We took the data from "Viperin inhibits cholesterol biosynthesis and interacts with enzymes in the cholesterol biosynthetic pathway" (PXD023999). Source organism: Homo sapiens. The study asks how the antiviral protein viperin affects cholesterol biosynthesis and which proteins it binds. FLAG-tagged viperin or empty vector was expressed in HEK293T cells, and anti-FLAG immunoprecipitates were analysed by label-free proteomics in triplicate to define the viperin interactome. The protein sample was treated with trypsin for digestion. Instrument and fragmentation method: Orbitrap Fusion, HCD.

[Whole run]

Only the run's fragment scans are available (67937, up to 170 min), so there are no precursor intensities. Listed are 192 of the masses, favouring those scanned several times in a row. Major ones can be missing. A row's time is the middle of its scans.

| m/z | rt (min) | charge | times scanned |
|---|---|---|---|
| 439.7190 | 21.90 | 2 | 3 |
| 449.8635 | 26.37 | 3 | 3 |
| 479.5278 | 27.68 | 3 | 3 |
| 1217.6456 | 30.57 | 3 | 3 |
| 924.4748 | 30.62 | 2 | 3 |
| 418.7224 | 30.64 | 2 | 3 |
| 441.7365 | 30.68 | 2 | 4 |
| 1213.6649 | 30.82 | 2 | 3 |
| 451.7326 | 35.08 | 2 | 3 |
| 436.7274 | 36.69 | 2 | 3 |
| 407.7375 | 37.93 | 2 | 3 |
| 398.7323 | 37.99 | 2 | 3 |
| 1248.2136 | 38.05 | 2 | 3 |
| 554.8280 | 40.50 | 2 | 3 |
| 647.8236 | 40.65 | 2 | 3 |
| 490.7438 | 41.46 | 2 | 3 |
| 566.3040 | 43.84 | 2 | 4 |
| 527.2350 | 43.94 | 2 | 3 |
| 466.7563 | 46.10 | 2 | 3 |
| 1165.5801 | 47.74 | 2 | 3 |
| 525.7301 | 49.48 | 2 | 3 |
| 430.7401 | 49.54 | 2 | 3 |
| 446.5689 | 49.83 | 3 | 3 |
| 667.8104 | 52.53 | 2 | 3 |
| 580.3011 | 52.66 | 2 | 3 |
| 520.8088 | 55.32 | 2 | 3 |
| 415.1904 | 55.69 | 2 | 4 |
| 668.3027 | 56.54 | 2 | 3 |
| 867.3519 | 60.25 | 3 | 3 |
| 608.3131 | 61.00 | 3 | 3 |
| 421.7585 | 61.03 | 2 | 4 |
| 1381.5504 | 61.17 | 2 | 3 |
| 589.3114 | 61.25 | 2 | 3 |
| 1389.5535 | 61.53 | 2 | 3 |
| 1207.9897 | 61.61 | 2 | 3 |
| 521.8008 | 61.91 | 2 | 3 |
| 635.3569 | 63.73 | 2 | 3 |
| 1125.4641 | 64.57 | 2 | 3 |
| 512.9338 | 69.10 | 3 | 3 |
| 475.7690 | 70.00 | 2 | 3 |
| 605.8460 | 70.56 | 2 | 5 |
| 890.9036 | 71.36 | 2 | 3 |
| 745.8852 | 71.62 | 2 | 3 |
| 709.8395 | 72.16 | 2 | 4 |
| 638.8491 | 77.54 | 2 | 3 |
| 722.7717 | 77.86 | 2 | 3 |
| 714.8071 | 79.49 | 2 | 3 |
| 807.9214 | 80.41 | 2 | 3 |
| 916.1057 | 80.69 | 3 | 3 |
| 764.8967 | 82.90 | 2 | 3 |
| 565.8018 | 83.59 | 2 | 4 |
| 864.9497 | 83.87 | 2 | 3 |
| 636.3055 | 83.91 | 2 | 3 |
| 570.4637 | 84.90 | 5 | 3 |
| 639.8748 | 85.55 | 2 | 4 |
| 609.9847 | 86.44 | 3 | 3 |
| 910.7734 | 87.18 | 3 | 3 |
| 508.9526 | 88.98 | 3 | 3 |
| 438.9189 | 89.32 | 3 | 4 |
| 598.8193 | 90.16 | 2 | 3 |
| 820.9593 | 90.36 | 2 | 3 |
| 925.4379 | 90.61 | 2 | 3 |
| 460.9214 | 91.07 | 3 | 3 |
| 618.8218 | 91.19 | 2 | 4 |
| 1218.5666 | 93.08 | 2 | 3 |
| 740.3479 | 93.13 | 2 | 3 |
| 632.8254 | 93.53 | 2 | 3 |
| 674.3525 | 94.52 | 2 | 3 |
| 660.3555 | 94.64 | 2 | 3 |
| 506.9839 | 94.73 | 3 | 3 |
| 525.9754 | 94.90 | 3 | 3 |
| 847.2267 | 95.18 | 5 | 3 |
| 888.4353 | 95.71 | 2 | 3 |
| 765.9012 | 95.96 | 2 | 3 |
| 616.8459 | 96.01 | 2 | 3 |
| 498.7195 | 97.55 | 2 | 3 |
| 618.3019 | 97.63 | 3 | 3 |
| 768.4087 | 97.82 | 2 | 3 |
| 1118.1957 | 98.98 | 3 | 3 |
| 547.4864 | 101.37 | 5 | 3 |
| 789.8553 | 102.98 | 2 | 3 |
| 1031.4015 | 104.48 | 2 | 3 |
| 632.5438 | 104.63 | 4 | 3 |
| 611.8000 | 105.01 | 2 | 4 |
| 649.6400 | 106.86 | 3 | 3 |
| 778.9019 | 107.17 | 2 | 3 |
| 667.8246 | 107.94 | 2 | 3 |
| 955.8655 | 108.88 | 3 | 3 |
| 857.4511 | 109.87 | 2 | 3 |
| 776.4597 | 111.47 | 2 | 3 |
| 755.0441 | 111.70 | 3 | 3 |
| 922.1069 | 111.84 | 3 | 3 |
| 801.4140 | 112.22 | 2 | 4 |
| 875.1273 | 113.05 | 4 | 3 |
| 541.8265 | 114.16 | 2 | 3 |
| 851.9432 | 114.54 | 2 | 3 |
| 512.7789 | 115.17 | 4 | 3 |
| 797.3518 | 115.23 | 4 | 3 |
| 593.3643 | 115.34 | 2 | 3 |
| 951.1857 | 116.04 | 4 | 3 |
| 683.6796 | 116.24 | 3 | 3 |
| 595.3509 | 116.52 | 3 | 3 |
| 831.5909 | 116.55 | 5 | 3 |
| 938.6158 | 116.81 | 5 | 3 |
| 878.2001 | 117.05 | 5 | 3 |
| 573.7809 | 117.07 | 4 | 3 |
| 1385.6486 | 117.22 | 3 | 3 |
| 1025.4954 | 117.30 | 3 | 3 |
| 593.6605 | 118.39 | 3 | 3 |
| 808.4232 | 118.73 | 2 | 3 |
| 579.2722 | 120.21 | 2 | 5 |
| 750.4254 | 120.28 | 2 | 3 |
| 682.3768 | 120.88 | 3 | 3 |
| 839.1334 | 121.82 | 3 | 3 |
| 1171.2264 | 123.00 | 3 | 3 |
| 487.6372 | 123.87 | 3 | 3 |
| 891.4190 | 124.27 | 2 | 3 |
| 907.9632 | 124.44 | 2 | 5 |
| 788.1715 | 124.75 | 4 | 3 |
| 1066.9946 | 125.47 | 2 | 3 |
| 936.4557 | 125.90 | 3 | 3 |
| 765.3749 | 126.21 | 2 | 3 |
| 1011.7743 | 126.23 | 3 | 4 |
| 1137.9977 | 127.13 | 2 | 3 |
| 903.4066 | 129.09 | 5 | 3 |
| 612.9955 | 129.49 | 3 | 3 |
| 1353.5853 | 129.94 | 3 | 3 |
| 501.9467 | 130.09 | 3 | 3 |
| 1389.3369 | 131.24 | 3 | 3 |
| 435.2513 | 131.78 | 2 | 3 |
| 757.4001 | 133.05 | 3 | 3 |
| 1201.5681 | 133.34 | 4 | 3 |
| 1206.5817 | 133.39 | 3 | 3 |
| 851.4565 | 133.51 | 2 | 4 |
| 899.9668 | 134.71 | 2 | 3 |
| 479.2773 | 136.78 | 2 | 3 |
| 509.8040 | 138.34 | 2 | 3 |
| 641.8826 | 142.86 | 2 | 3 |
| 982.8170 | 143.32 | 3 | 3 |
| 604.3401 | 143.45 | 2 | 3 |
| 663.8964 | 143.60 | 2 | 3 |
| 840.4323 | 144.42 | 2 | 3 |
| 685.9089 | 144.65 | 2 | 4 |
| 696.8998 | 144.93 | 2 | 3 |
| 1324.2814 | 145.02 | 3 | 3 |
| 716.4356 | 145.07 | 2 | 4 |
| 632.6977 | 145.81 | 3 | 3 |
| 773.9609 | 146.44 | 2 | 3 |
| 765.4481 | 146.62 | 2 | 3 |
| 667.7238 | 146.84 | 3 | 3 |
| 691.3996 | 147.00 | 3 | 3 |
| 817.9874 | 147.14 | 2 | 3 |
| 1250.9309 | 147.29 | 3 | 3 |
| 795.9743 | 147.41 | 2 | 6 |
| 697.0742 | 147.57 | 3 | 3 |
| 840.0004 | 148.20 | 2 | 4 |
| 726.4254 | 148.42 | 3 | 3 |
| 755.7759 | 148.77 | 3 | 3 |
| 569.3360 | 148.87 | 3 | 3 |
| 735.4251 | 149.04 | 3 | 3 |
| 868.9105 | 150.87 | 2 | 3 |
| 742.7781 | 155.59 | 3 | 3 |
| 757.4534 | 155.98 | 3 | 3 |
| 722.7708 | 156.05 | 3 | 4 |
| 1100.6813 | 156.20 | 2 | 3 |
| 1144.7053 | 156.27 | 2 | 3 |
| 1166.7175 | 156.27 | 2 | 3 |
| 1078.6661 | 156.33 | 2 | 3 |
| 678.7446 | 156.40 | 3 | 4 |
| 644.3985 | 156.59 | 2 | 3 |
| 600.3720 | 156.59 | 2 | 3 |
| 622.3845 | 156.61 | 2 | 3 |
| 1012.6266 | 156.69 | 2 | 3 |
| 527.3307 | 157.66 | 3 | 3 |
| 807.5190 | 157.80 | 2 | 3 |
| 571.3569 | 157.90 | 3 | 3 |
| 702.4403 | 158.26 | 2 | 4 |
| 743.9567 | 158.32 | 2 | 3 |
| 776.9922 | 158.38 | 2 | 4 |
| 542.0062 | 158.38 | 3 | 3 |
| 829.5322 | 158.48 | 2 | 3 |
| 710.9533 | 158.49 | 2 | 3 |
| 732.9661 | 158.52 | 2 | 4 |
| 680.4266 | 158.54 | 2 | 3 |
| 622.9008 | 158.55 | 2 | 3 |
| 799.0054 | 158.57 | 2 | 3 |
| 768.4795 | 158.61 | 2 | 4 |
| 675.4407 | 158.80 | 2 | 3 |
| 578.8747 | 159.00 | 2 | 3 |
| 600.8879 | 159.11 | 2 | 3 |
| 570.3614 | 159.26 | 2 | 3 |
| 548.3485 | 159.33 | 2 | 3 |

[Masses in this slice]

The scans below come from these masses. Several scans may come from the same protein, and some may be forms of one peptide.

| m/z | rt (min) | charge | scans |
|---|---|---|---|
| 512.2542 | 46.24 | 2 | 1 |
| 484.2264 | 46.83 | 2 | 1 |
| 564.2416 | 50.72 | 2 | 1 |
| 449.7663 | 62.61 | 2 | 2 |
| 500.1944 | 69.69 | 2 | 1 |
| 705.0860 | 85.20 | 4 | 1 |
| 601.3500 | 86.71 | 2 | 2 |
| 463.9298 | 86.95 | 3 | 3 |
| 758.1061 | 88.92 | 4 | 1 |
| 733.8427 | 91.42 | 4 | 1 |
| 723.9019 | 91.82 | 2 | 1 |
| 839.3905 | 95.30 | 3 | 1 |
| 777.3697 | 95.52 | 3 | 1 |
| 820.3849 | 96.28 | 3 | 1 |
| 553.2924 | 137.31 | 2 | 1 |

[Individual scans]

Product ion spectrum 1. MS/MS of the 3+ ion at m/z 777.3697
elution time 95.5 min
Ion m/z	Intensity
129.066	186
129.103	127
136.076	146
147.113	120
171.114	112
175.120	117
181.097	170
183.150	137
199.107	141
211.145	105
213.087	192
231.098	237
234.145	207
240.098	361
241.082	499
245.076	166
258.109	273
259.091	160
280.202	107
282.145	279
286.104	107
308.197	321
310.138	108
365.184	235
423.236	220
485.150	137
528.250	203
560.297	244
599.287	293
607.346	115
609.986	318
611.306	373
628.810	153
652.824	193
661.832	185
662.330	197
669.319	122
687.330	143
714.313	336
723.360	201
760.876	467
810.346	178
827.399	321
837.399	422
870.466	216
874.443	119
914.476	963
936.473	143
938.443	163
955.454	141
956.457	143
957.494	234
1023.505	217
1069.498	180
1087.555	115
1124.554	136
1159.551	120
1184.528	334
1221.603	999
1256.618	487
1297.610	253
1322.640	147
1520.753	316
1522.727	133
Assigned peaks: y(1) at 175.120; y(3) at 423.236; y(4) at 560.297; y(5) at 723.360; y(6) at 837.399; y(7) at 936.473; y(8) at 1023.505; y(9) at 1124.554; y(10) at 1221.603; y(10)(2+) at 611.306; y(11) at 1322.640; y(11)(2+) at 661.832; y(13) at 1520.753; y(13)(2+) at 760.876; y(16)(2+) at 914.476; b(2) at 259.091; b(7) at 810.346; y(11)-18(2+) at 652.824; b(2)-18 at 241.082; b(4)-18 at 485.150; b(19)-18(2+) at 1069.498; a(2) at 231.098; int(PT-28) at 171.114; int(PT-18) at 181.097; int(PL-28) at 183.150; int(PT) at 199.107; int(PL) at 211.145; int(DP) at 213.087; int(ED) at 245.076; int(PPL) at 308.197; int(DPP) at 310.138; int(PPLPTT) at 607.346; imm(Y) at 136.076; y(11)(2+)+i at 662.330
Sequence: EEEDPPLPTTPTSVNYHFTR
Reliability: 99%
Protein: S-adenosylmethionine-dependent nucleotide dehydratase RSAD2 (RSAD2, Q8WXG1)

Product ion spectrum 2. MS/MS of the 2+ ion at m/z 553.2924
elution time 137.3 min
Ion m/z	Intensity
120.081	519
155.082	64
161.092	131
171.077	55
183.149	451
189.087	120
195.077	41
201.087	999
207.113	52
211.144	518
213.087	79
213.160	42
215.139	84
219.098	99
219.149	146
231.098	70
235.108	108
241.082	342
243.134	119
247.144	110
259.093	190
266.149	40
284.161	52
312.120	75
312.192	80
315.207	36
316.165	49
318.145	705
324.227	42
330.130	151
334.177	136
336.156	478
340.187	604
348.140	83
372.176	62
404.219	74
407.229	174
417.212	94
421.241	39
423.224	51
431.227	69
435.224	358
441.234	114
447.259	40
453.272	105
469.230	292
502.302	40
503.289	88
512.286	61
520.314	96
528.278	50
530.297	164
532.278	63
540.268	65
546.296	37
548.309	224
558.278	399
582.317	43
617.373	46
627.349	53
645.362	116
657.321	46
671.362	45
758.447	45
Assigned peaks: y(2) at 219.098; y(3) at 348.140; y(5) at 558.278; y(6) at 671.362; b(2) at 189.087; b(3) at 336.156; b(4) at 435.224; b(5) at 548.309; b(6) at 645.362; b(7) at 758.447; y(2)-18 at 201.087; y(3)-18 at 330.130; y(5)-18 at 540.268; b(2)-18 at 171.077; b(3)-18 at 318.145; b(4)-18 at 417.212; b(5)-18 at 530.297; b(6)-18 at 627.349; a(2) at 161.092; a(4) at 407.229; a(5) at 520.314; int(LP-28) at 183.149; int(SF-28) at 207.113; int(LP) at 211.144; int(VL) at 213.160; int(LE-28) at 215.139; int(FV-28) at 219.149; int(EE-28) at 231.098; int(SF) at 235.108; int(EE-18) at 241.082; int(LE) at 243.134; int(FV) at 247.144; int(EE) at 259.093; int(SFV-18) at 316.165; int(LPL) at 324.227; int(SFV) at 334.177; int(PLE) at 340.187; int(LEE) at 372.176; int(SFVL) at 447.259; int(LPLE) at 453.272; int(PLEE) at 469.230; imm(F) at 120.081
Sequence: TSFVLPLEEA
Reliability: 99%
Protein: S-adenosylmethionine-dependent nucleotide dehydratase RSAD2 (RSAD2, Q8WXG1)

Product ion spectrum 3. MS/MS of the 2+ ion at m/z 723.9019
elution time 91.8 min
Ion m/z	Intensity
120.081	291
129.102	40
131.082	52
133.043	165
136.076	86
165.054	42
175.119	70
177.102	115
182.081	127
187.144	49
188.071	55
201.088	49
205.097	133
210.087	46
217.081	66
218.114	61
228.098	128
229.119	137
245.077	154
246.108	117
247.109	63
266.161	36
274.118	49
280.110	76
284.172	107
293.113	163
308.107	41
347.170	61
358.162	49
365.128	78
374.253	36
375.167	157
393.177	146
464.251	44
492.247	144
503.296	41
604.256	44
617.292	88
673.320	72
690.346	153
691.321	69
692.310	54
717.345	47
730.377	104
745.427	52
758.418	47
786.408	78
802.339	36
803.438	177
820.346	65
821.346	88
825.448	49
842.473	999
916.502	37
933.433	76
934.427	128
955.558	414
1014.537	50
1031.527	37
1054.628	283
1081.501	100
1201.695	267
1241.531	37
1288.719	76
Assigned peaks: y(1) at 175.119; y(3) at 374.253; y(4) at 503.296; y(6) at 745.427; y(7) at 842.473; y(8) at 955.558; y(9) at 1054.628; y(10) at 1201.695; y(11) at 1288.719; b(2) at 246.108; b(3) at 393.177; b(4) at 492.247; y(7)-17 at 825.448; b(2)-18 at 228.098; b(3)-18 at 375.167; a(1) at 131.082; a(2) at 218.114; a(4) at 464.251; int(EA) at 201.088; imm(F) at 120.081
Sequence: (+57.02)-TSFVLPLEEAKR
Reliability: 85%
Protein: S-adenosylmethionine-dependent nucleotide dehydratase RSAD2 (RSAD2, Q8WXG1)

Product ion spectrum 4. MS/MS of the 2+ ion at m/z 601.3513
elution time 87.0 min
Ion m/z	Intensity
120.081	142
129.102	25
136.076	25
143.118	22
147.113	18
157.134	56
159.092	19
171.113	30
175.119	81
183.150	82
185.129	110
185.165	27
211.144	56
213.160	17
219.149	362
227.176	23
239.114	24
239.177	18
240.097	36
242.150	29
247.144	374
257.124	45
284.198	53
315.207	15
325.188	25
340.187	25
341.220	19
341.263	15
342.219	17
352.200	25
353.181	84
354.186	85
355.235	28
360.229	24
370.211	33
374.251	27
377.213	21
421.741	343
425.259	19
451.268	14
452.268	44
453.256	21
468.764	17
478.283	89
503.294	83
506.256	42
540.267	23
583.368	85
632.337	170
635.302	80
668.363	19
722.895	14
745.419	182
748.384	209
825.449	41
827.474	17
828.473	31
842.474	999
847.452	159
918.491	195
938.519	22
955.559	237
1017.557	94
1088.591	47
Relative to scan 3, the neutral mass is about 245.10 Da lighter. Shared peaks include scan 3's y(1), y(3), y(4), y(6), y(7) and y(8). Shifted by that mass: scan 3's b(4) to 247.144 (b(2) here).
Assigned peaks: y(1) at 175.119; y(3) at 374.251; y(4) at 503.294; y(5) at 632.337; y(6) at 745.419; y(7) at 842.474; y(7)(2+) at 421.741; y(8) at 955.559; y(8)(2+) at 478.283; b(2) at 247.144; b(3) at 360.229; y(7)-17 at 825.449; b(3)-18 at 342.219; a(2) at 219.149; int(LP-28) at 183.150; int(VL-28) at 185.165; int(LP) at 211.144; int(VL) at 213.160; int(PLE) at 340.187; int(PLEEA) at 540.267; int(PLEEAK) at 668.363; imm(F) at 120.081
Sequence: FVLPLEEAKR
Reliability: 99%
Protein: S-adenosylmethionine-dependent nucleotide dehydratase RSAD2 (RSAD2, Q8WXG1)

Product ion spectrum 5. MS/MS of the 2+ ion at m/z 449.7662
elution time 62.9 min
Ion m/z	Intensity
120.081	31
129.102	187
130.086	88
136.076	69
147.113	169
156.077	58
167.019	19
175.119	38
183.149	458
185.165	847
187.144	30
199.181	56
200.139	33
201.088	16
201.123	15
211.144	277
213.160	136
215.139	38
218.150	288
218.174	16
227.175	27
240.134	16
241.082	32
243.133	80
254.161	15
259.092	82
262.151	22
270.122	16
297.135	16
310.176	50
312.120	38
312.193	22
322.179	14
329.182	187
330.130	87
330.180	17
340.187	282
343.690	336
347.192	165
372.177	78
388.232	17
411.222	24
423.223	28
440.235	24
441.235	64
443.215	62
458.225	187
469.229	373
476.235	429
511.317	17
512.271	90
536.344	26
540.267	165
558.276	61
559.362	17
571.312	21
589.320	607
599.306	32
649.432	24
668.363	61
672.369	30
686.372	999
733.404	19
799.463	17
Assigned peaks: y(1) at 147.113; y(2) at 218.150; y(3) at 347.192; y(4) at 476.235; y(5) at 589.320; y(6) at 686.372; y(6)(2+) at 343.690; y(7) at 799.463; b(2) at 213.160; y(1)-18 at 129.102; y(1)-17 at 130.086; y(2)-18 at 200.139; y(2)-17 at 201.123; y(3)-18 at 329.182; y(4)-18 at 458.225; y(5)-18 at 571.312; y(6)-18 at 668.363; a(2) at 185.165; int(LP-28) at 183.149; int(EA) at 201.088; int(LP) at 211.144; int(LE-28) at 215.139; int(EE-18) at 241.082; int(LE) at 243.133; int(EE) at 259.092; int(EEA-18) at 312.120; int(PLE-18) at 322.179; int(EEA) at 330.130; int(PLE) at 340.187; int(LEE) at 372.177; int(LEEA) at 443.215; int(PLEE) at 469.229; int(PLEEA) at 540.267
Sequence: VLPLEEAK
Reliability: 99%
Protein: S-adenosylmethionine-dependent nucleotide dehydratase RSAD2 (RSAD2, Q8WXG1)

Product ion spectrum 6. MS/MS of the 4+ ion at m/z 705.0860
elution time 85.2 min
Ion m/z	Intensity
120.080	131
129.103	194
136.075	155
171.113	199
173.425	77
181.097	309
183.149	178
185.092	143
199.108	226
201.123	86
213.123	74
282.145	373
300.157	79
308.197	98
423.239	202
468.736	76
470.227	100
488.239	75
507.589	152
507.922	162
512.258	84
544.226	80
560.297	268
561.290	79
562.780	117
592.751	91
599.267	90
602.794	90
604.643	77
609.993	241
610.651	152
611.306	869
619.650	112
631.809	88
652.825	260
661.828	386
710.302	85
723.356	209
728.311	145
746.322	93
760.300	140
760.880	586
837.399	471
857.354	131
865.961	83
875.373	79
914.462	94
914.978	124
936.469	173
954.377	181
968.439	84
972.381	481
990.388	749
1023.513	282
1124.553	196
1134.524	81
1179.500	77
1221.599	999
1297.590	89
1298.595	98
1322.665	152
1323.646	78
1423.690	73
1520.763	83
Compared with scan 1, this peptide measures about 487.23 Da heavier. The peaks in common include that scan's y(9), y(10), y(10)(2+), y(11), y(11)(2+), y(13), y(13)(2+) and y(16)(2+). Shifted by that mass: that scan's b(2) to 746.322 (b(6) here), b(7) to 1297.590 (b(11) here).
Assigned peaks: y(3) at 423.239; y(4) at 560.297; y(5) at 723.356; y(6) at 837.399; y(7) at 936.469; y(7)(2+) at 468.736; y(8) at 1023.513; y(8)(2+) at 512.258; y(9) at 1124.553; y(9)(2+) at 562.780; y(10) at 1221.599; y(10)(2+) at 611.306; y(11) at 1322.665; y(11)(2+) at 661.828; y(12) at 1423.690; y(13) at 1520.763; y(13)(2+) at 760.880; y(13)(3+) at 507.589; y(15)(2+) at 865.961; y(16)(2+) at 914.462; y(16)(3+) at 609.993; b(4) at 488.239; b(6) at 746.322; b(7) at 875.373; b(8) at 990.388; b(9)(2+) at 544.226; b(10)(2+) at 592.751; b(11) at 1297.590; y(10)-17(2+) at 602.794; y(11)-18(2+) at 652.825; b(4)-18 at 470.227; b(5)-18 at 599.267; b(6)-18 at 728.311; b(7)-18 at 857.354; b(8)-18 at 972.381; int(PT-28) at 171.113; int(PT-18) at 181.097; int(PT) at 199.108; int(PTT-18) at 282.145; int(PTT) at 300.157; int(PPL) at 308.197; imm(F) at 120.080; imm(Y) at 136.075; y(13)(3+)+i at 507.922; b(11)+i at 1298.595
Sequence: ETKEEEEDPPLPTTPTSVNYHFTR
Reliability: 99%
Protein: S-adenosylmethionine-dependent nucleotide dehydratase RSAD2 (RSAD2, Q8WXG1)

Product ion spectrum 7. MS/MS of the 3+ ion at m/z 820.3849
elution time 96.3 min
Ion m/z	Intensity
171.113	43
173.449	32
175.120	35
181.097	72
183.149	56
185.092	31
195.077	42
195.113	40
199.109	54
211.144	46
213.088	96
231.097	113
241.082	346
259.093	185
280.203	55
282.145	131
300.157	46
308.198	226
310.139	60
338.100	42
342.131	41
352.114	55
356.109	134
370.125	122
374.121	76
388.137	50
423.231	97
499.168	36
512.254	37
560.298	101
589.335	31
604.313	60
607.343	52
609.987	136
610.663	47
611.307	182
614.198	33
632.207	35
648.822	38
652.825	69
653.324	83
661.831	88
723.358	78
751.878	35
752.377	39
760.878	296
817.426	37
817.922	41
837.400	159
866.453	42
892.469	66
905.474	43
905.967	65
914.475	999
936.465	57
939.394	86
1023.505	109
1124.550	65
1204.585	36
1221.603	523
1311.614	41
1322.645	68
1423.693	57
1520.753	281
Against scan 1, this peptide measures about 129.05 Da heavier. The peaks in common include scan 1's y(9), y(10), y(10)(2+), y(11), y(11)(2+), y(13), y(13)(2+) and y(16)(2+). Moved by the same mass: that scan's b(7) to 939.394 (b(8) here).
Assigned peaks: y(1) at 175.120; y(3) at 423.231; y(4) at 560.298; y(5) at 723.358; y(6) at 837.400; y(7) at 936.465; y(8) at 1023.505; y(8)(2+) at 512.254; y(9) at 1124.550; y(10) at 1221.603; y(10)(2+) at 611.307; y(11) at 1322.645; y(11)(2+) at 661.831; y(12) at 1423.693; y(13) at 1520.753; y(13)(2+) at 760.878; y(14)(2+) at 817.426; y(16)(2+) at 914.475; b(2) at 259.093; b(3) at 388.137; b(5) at 632.207; b(8) at 939.394; y(10)-17 at 1204.585; y(11)-18(2+) at 652.825; y(11)-17(2+) at 653.324; y(13)-18(2+) at 751.878; y(13)-17(2+) at 752.377; y(16)-18(2+) at 905.474; y(16)-17(2+) at 905.967; b(2)-18 at 241.082; b(3)-18 at 370.125; b(4)-18 at 499.168; b(5)-18 at 614.198; a(2) at 231.097; int(PT-28) at 171.113; int(PT-18) at 181.097; int(PL-28) at 183.149; int(DP-28) at 185.092; int(PP) at 195.113; int(PT) at 199.109; int(PL) at 211.144; int(DP) at 213.088; int(PTT-18) at 282.145; int(PTT) at 300.157; int(PPL) at 308.198; int(DPP) at 310.139; int(EDP) at 342.131; int(EED-18) at 356.109; int(EED) at 374.121; int(PPLPTT) at 607.343; y(14)(2+)+i at 817.922
Sequence: EEEEDPPLPTTPTSVNYHFTR
Reliability: 99%
Protein: S-adenosylmethionine-dependent nucleotide dehydratase RSAD2 (RSAD2, Q8WXG1)

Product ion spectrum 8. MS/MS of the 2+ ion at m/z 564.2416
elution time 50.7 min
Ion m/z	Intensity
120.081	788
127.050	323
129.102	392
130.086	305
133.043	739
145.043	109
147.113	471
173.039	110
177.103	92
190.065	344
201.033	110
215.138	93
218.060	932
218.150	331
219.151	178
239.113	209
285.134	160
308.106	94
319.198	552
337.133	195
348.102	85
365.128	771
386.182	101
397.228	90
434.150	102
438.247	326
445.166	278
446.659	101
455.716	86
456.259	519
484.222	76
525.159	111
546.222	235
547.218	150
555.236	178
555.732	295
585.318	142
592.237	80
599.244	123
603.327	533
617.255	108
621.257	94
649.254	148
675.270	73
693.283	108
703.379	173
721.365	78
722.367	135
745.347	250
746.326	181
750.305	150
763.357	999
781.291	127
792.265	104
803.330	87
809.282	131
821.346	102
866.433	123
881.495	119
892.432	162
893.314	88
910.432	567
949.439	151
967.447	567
Assigned peaks: y(1) at 147.113; y(2) at 218.150; y(3) at 319.198; y(4) at 456.259; y(5) at 603.327; y(6) at 763.357; y(7) at 910.432; y(7)(2+) at 455.716; y(8) at 967.447; y(8)(2+) at 484.222; b(2) at 218.060; b(3) at 365.128; b(4) at 525.159; b(6) at 809.282; y(1)-18 at 129.102; y(1)-17 at 130.086; y(4)-18 at 438.247; y(5)-18 at 585.318; y(6)-18 at 745.347; y(6)-17 at 746.326; y(8)-18 at 949.439; a(1) at 133.043; a(2) at 190.065; a(3) at 337.133; a(6) at 781.291; p-18(2+) at 555.236; p-17(2+) at 555.732; int(HT) at 239.113; int(FH) at 285.134; int(FC(+57.02)) at 308.106; int(FHT) at 386.182; int(C(+57.02)FH) at 445.166; int(FC(+57.02)FH) at 592.237; imm(F) at 120.081
Sequence: C(+57.02)GFC(+57.02)FHTAK
Reliability: 99%
Protein: S-adenosylmethionine-dependent nucleotide dehydratase RSAD2 (RSAD2, Q8WXG1)

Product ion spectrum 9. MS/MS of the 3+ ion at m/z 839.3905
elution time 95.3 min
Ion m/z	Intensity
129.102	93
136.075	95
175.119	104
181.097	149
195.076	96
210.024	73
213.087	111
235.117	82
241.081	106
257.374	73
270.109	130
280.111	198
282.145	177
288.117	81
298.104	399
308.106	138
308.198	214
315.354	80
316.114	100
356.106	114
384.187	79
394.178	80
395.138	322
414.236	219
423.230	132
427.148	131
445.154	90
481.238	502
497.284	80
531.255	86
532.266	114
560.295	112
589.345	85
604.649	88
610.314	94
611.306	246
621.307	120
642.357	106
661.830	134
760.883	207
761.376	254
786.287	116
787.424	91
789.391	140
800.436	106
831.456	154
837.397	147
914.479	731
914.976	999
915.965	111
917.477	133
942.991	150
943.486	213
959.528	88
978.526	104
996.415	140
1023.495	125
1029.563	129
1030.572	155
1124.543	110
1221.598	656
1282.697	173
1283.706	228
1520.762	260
Against scan 7, this peptide measures about 57.02 Da heavier. Recurring here: scan 7's y(8), y(9), y(10), y(10)(2+), y(11)(2+), y(13), y(13)(2+) and y(16)(2+). Shifted by that mass: that scan's b(2) to 316.114, b(3) to 445.154, b(8) to 996.415.
Assigned peaks: y(1) at 175.119; y(3) at 423.230; y(4) at 560.295; y(6) at 837.397; y(8) at 1023.495; y(9) at 1124.543; y(10) at 1221.598; y(10)(2+) at 611.306; y(11)(2+) at 661.830; y(13) at 1520.762; y(13)(2+) at 760.883; y(16)(2+) at 914.479; b(2) at 316.114; b(3) at 445.154; b(6) at 786.287; b(8) at 996.415; b(2)-18 at 298.104; b(3)-18 at 427.148; a(2) at 288.117; int(PPL) at 308.198; imm(Y) at 136.075; y(16)(2+)+i at 914.976
Sequence: (+57.02)-EEEEDPPLPTTPTSVNYHFTR
Reliability: 70%
Protein: S-adenosylmethionine-dependent nucleotide dehydratase RSAD2 (RSAD2, Q8WXG1), if the peptide is right

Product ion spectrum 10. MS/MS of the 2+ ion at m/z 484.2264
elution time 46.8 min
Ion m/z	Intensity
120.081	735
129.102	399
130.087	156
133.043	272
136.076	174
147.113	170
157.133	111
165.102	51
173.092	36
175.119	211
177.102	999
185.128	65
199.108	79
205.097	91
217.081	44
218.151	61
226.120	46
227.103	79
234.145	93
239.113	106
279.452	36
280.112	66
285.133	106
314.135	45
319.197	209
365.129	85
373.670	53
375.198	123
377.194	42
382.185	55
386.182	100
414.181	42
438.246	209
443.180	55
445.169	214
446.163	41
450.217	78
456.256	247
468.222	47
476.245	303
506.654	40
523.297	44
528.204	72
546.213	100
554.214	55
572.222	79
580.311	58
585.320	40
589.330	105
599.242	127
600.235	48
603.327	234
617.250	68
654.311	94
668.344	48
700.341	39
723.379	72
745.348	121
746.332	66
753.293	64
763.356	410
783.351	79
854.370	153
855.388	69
Compared with scan 8, the neutral mass is about 160.03 Da lighter. Recurring here: that scan's y(1), y(2), y(3), y(4), y(5) and y(6). Shifted by that mass: scan 8's b(3) to 205.097 (b(2) here), b(4) to 365.129 (b(3) here).
Assigned peaks: y(1) at 147.113; y(2) at 218.151; y(3) at 319.197; y(4) at 456.256; y(5) at 603.327; y(6) at 763.356; y(6)(2+) at 382.185; b(2) at 205.097; b(3) at 365.129; y(1)-18 at 129.102; y(1)-17 at 130.087; y(4)-18 at 438.246; y(5)-18 at 585.320; y(6)-18 at 745.348; y(6)-17 at 746.332; y(6)-17(2+) at 373.670; a(2) at 177.102; int(TA) at 173.092; int(HT) at 239.113; int(FH) at 285.133; int(FHT) at 386.182; int(C(+57.02)FH) at 445.169; int(C(+57.02)FHT) at 546.213; imm(F) at 120.081; imm(C(cam)) at 133.043
Sequence: GFC(+57.02)FHTAK
Reliability: 99%
Protein: S-adenosylmethionine-dependent nucleotide dehydratase RSAD2 (RSAD2, Q8WXG1)

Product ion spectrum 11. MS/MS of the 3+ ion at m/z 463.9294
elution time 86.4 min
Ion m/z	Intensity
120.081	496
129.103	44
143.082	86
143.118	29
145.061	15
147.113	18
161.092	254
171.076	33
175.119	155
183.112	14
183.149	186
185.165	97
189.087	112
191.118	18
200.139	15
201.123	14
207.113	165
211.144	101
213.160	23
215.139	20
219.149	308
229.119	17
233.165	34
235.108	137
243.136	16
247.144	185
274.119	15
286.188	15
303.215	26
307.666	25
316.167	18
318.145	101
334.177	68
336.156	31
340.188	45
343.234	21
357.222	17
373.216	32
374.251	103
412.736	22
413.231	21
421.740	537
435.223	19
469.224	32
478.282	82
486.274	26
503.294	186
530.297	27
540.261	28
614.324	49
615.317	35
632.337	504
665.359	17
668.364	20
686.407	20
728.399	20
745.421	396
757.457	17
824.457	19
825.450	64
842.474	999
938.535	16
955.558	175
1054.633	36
Compared with scan 3, the neutral mass is about 57.02 Da lighter. Shared peaks include scan 3's y(1), y(3), y(4), y(6), y(7), y(8) and y(9). Moved by the same mass: that scan's b(2) to 189.087, b(3) to 336.156, b(4) to 435.223.
Assigned peaks: y(1) at 175.119; y(2) at 303.215; y(3) at 374.251; y(4) at 503.294; y(5) at 632.337; y(6) at 745.421; y(6)(2+) at 373.216; y(7) at 842.474; y(7)(2+) at 421.740; y(8) at 955.558; y(8)(2+) at 478.282; y(9) at 1054.633; b(2) at 189.087; b(3) at 336.156; b(4) at 435.223; y(2)-17 at 286.188; y(3)-17 at 357.222; y(5)-18 at 614.324; y(5)-18(2+) at 307.666; y(6)-17 at 728.399; y(7)-18 at 824.457; y(7)-17 at 825.450; y(7)-18(2+) at 412.736; y(7)-17(2+) at 413.231; y(8)-17 at 938.535; b(2)-18 at 171.076; b(3)-18 at 318.145; b(5)-18 at 530.297; a(2) at 161.092; int(LP-28) at 183.149; int(VL-28) at 185.165; int(AK) at 200.139; int(SF-28) at 207.113; int(LP) at 211.144; int(VL) at 213.160; int(LE-28) at 215.139; int(FV-28) at 219.149; int(SF) at 235.108; int(LE) at 243.136; int(FV) at 247.144; int(SFV-18) at 316.167; int(SFV) at 334.177; int(PLE) at 340.188; int(PLEEAK) at 668.364; imm(F) at 120.081
Sequence: TSFVLPLEEAKR
Reliability: 99%
Protein: S-adenosylmethionine-dependent nucleotide dehydratase RSAD2 (RSAD2, Q8WXG1)

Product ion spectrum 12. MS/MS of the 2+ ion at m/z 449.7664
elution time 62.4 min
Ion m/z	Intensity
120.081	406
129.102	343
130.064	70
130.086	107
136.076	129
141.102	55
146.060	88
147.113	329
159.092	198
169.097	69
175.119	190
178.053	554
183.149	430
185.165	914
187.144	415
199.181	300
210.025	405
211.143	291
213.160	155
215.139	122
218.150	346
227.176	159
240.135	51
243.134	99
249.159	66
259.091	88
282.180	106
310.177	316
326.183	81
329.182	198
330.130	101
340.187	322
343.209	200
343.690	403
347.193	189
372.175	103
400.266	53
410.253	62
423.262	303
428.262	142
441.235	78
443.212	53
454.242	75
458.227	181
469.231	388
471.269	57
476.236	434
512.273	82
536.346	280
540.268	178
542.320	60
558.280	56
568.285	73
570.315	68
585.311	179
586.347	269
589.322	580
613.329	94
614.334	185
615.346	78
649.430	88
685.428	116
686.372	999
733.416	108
Same precursor as scan 5. The peaks in common include that scan's b(2), y(1), y(2), y(3), y(4), y(5), y(6) and y(6)(2+).
Assigned peaks: y(1) at 147.113; y(2) at 218.150; y(3) at 347.193; y(4) at 476.236; y(5) at 589.322; y(6) at 686.372; y(6)(2+) at 343.690; b(2) at 213.160; y(1)-18 at 129.102; y(1)-17 at 130.086; y(3)-18 at 329.182; y(4)-18 at 458.227; a(2) at 185.165; int(EEA) at 330.130; int(PLE) at 340.187; int(LEE) at 372.175; int(LEEA) at 443.212; int(PLEE) at 469.231; int(PLEEA) at 540.268
Sequence: VLPLEEAK
Reliability: 99%
Protein: S-adenosylmethionine-dependent nucleotide dehydratase RSAD2 (RSAD2, Q8WXG1)

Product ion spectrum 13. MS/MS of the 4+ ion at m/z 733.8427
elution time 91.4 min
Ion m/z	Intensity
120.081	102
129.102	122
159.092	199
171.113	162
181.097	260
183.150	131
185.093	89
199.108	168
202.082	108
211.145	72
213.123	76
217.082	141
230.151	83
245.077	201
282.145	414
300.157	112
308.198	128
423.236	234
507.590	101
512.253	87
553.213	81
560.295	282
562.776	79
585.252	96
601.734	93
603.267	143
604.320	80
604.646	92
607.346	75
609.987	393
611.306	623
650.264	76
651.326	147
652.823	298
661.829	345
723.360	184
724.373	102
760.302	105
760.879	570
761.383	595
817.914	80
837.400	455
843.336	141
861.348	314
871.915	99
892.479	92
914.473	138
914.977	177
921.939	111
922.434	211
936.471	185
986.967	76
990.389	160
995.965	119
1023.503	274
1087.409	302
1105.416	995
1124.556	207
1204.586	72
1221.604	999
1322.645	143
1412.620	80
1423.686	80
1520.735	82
Against scan 6, this peptide measures about 115.03 Da heavier. Recurring here: that scan's y(11), y(11)(2+), y(12), y(13), y(13)(2+), y(13)(3+), y(16)(2+) and y(16)(3+). Moved by the same mass, divided by the ion's charge: scan 6's b(4) to 603.267 (b(5) here), b(6) to 861.348 (b(7) here), b(7) to 990.389 (b(8) here), b(8) to 1105.416 (b(9) here), b(9)(2+) to 601.734 (b(10)(2+) here).
Assigned peaks: y(3) at 423.236; y(4) at 560.295; y(5) at 723.360; y(6) at 837.400; y(7) at 936.471; y(8) at 1023.503; y(8)(2+) at 512.253; y(9) at 1124.556; y(9)(2+) at 562.776; y(10) at 1221.604; y(10)(2+) at 611.306; y(11) at 1322.645; y(11)(2+) at 661.829; y(12) at 1423.686; y(13) at 1520.735; y(13)(2+) at 760.879; y(13)(3+) at 507.590; y(16)(2+) at 914.473; y(16)(3+) at 609.987; b(2) at 245.077; b(5) at 603.267; b(7) at 861.348; b(8) at 990.389; b(9) at 1105.416; b(9)(2+) at 553.213; b(10)(2+) at 601.734; b(11)(2+) at 650.264; b(12) at 1412.620; y(10)-17 at 1204.586; y(11)-18(2+) at 652.823; b(5)-18 at 585.252; b(7)-18 at 843.336; b(9)-18 at 1087.409; a(2) at 217.082; int(PT-28) at 171.113; int(PT-18) at 181.097; int(PL-28) at 183.150; int(PT) at 199.108; int(PL) at 211.145; int(TK) at 230.151; int(PTT-18) at 282.145; int(PTT) at 300.157; int(PPL) at 308.198; int(PPLPTT) at 607.346; imm(F) at 120.081; y(13)(2+)+i at 761.383; y(16)(2+)+i at 914.977
Sequence: DETKEEEEDPPLPTTPTSVNYHFTR
Reliability: 99%
Protein: S-adenosylmethionine-dependent nucleotide dehydratase RSAD2 (RSAD2, Q8WXG1)

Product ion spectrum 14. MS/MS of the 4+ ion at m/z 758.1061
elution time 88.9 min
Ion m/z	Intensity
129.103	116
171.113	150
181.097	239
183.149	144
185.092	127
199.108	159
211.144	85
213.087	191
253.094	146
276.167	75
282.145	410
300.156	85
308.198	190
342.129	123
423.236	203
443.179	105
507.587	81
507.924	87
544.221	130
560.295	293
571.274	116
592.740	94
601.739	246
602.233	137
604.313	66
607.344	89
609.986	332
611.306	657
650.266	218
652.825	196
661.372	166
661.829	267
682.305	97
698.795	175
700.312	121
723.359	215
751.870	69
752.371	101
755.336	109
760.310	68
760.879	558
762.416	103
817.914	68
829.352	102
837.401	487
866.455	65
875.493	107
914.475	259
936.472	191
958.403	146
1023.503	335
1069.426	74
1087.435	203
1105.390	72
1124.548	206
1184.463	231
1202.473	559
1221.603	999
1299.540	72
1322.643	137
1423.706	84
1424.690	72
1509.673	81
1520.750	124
Against scan 13, this peptide measures about 97.05 Da heavier. The peaks in common include that scan's y(11), y(11)(2+), y(12), y(13), y(13)(2+), y(13)(3+), y(16)(2+) and y(16)(3+). Shifted by that mass: scan 13's b(2) to 342.129 (b(3) here), b(5) to 700.312 (b(6) here), b(7) to 958.403 (b(8) here), b(8) to 1087.435 (b(9) here), b(9) to 1202.473 (b(10) here).
Assigned peaks: y(2) at 276.167; y(3) at 423.236; y(4) at 560.295; y(5) at 723.359; y(6) at 837.401; y(7) at 936.472; y(8) at 1023.503; y(9) at 1124.548; y(10) at 1221.603; y(10)(2+) at 611.306; y(11) at 1322.643; y(11)(2+) at 661.829; y(12) at 1423.706; y(13) at 1520.750; y(13)(2+) at 760.879; y(13)(3+) at 507.587; y(16)(2+) at 914.475; y(16)(3+) at 609.986; b(2) at 213.087; b(3) at 342.129; b(4) at 443.179; b(5) at 571.274; b(6) at 700.312; b(7) at 829.352; b(8) at 958.403; b(9) at 1087.435; b(9)(2+) at 544.221; b(10) at 1202.473; b(10)(2+) at 601.739; b(11)(2+) at 650.266; b(12)(2+) at 698.795; b(13) at 1509.673; b(13)(2+) at 755.336; y(11)-18(2+) at 652.825; y(13)-18(2+) at 751.870; y(13)-17(2+) at 752.371; b(6)-18 at 682.305; b(9)-18 at 1069.426; b(10)-18 at 1184.463; b(10)-18(2+) at 592.740; a(2) at 185.092; int(PT-28) at 171.113; int(PT-18) at 181.097; int(PL-28) at 183.149; int(PT) at 199.108; int(PL) at 211.144; int(PTT-18) at 282.145; int(PTT) at 300.156; int(PPL) at 308.198; int(PPLPTT) at 607.344; y(13)(3+)+i at 507.924
Sequence: PDETKEEEEDPPLPTTPTSVNYHFTR
Reliability: 99%
Protein: S-adenosylmethionine-dependent nucleotide dehydratase RSAD2 (RSAD2, Q8WXG1)

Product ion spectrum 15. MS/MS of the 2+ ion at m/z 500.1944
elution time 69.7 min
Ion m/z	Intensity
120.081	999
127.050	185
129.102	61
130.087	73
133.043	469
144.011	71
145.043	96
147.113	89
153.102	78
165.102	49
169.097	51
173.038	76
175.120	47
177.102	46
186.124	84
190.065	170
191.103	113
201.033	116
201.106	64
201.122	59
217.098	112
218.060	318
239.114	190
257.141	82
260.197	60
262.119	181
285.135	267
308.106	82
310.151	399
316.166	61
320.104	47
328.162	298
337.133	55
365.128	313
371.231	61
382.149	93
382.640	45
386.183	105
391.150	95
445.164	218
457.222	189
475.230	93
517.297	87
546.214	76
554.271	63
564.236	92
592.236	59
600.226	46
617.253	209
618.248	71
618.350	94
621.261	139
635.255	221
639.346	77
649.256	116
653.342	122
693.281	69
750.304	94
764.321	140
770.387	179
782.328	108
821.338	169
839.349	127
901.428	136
Against scan 8, the neutral mass is about 128.09 Da lighter. Recurring here: scan 8's b(2) and b(3). Moved by the same mass: scan 8's y(3) to 191.103 (y(2) here), y(4) to 328.162 (y(3) here), y(5) to 475.230 (y(4) here), y(6) to 635.255 (y(5) here), y(7) to 782.328 (y(6) here).
Assigned peaks: y(2) at 191.103; y(3) at 328.162; y(4) at 475.230; y(5) at 635.255; y(6) at 782.328; y(7) at 839.349; b(2) at 218.060; b(3) at 365.128; y(3)-18 at 310.151; y(4)-18 at 457.222; y(5)-18 at 617.253; y(6)-18 at 764.321; y(7)-18 at 821.338; a(1) at 133.043; a(2) at 190.065; a(3) at 337.133; int(HT) at 239.114; int(FH-28) at 257.141; int(FH) at 285.135; int(FC(+57.02)) at 308.106; int(FHT) at 386.183; int(C(+57.02)FH) at 445.164; int(C(+57.02)FHT) at 546.214; int(FC(+57.02)FH) at 592.236; imm(F) at 120.081
Sequence: C(+57.02)GFC(+57.02)FHTA
Reliability: 99%
Protein: S-adenosylmethionine-dependent nucleotide dehydratase RSAD2 (RSAD2, Q8WXG1)

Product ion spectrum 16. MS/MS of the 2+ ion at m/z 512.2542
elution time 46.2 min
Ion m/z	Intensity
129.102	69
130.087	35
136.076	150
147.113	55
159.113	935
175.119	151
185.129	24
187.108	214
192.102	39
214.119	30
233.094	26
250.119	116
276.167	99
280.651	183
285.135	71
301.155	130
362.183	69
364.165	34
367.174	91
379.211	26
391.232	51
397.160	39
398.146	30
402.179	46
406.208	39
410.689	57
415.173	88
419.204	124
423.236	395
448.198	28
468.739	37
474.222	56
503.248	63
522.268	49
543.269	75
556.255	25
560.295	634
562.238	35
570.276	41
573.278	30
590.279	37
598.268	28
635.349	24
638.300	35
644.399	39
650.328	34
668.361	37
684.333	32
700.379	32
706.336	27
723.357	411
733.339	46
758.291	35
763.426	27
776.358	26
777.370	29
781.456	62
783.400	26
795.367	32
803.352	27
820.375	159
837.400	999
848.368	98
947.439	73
Compared with scan 1, this peptide measures about 1306.59 Da lighter. Shared peaks include that scan's y(1), y(3), y(4), y(5) and y(6).
Assigned peaks: y(1) at 175.119; y(2) at 276.167; y(3) at 423.236; y(4) at 560.295; y(4)(2+) at 280.651; y(5) at 723.357; y(5)(2+) at 362.183; y(6) at 837.400; y(6)(2+) at 419.204; y(7)(2+) at 468.739; b(2) at 187.108; b(3) at 301.155; y(3)-17 at 406.208; y(4)-17 at 543.269; y(5)-17 at 706.336; y(6)-17 at 820.375; y(6)-17(2+) at 410.689; a(2) at 159.113; p-18(2+) at 503.248; int(VN) at 214.119; int(HF) at 285.135; int(NYH) at 415.173; int(YHF) at 448.198; int(NYHF) at 562.238; imm(Y) at 136.076
Sequence: SVNYHFTR
Reliability: 99%
Protein: S-adenosylmethionine-dependent nucleotide dehydratase RSAD2 (RSAD2, Q8WXG1)

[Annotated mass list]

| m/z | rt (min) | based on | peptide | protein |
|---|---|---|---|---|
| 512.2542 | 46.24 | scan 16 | SVNYHFTR | RSAD2 |
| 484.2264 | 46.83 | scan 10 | GFC(+57.02)FHTAK | RSAD2 |
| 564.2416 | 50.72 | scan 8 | C(+57.02)GFC(+57.02)FHTAK | RSAD2 |
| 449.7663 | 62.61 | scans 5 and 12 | VLPLEEAK | RSAD2 |
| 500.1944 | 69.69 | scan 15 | C(+57.02)GFC(+57.02)FHTA | RSAD2 |
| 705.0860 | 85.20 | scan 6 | ETKEEEEDPPLPTTPTSVNYHFTR | RSAD2 |
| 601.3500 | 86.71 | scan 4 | FVLPLEEAKR | RSAD2 |
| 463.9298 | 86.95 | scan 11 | TSFVLPLEEAKR | RSAD2 |
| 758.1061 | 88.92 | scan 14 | PDETKEEEEDPPLPTTPTSVNYHFTR | RSAD2 |
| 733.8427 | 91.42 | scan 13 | DETKEEEEDPPLPTTPTSVNYHFTR | RSAD2 |
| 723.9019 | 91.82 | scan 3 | (+57.02)-TSFVLPLEEAKR | RSAD2 |
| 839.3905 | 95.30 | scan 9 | (+57.02)-EEEEDPPLPTTPTSVNYHFTR (uncertain) | RSAD2, if the peptide is right |
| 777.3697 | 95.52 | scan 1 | EEEDPPLPTTPTSVNYHFTR | RSAD2 |
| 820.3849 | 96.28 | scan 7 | EEEEDPPLPTTPTSVNYHFTR | RSAD2 |
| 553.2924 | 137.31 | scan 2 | TSFVLPLEEA | RSAD2 |

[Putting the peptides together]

- Scans 1, 2, 3, 4, 5, 6, 7, 8, 10, 11, 12, 13, 14, 15 and 16: 13 peptides of S-adenosylmethionine-dependent nucleotide dehydratase RSAD2 (RSAD2, Q8WXG1). These scans cover residues 56-81 and 87-107 of its 361 residues. Scan 9 may belong here too.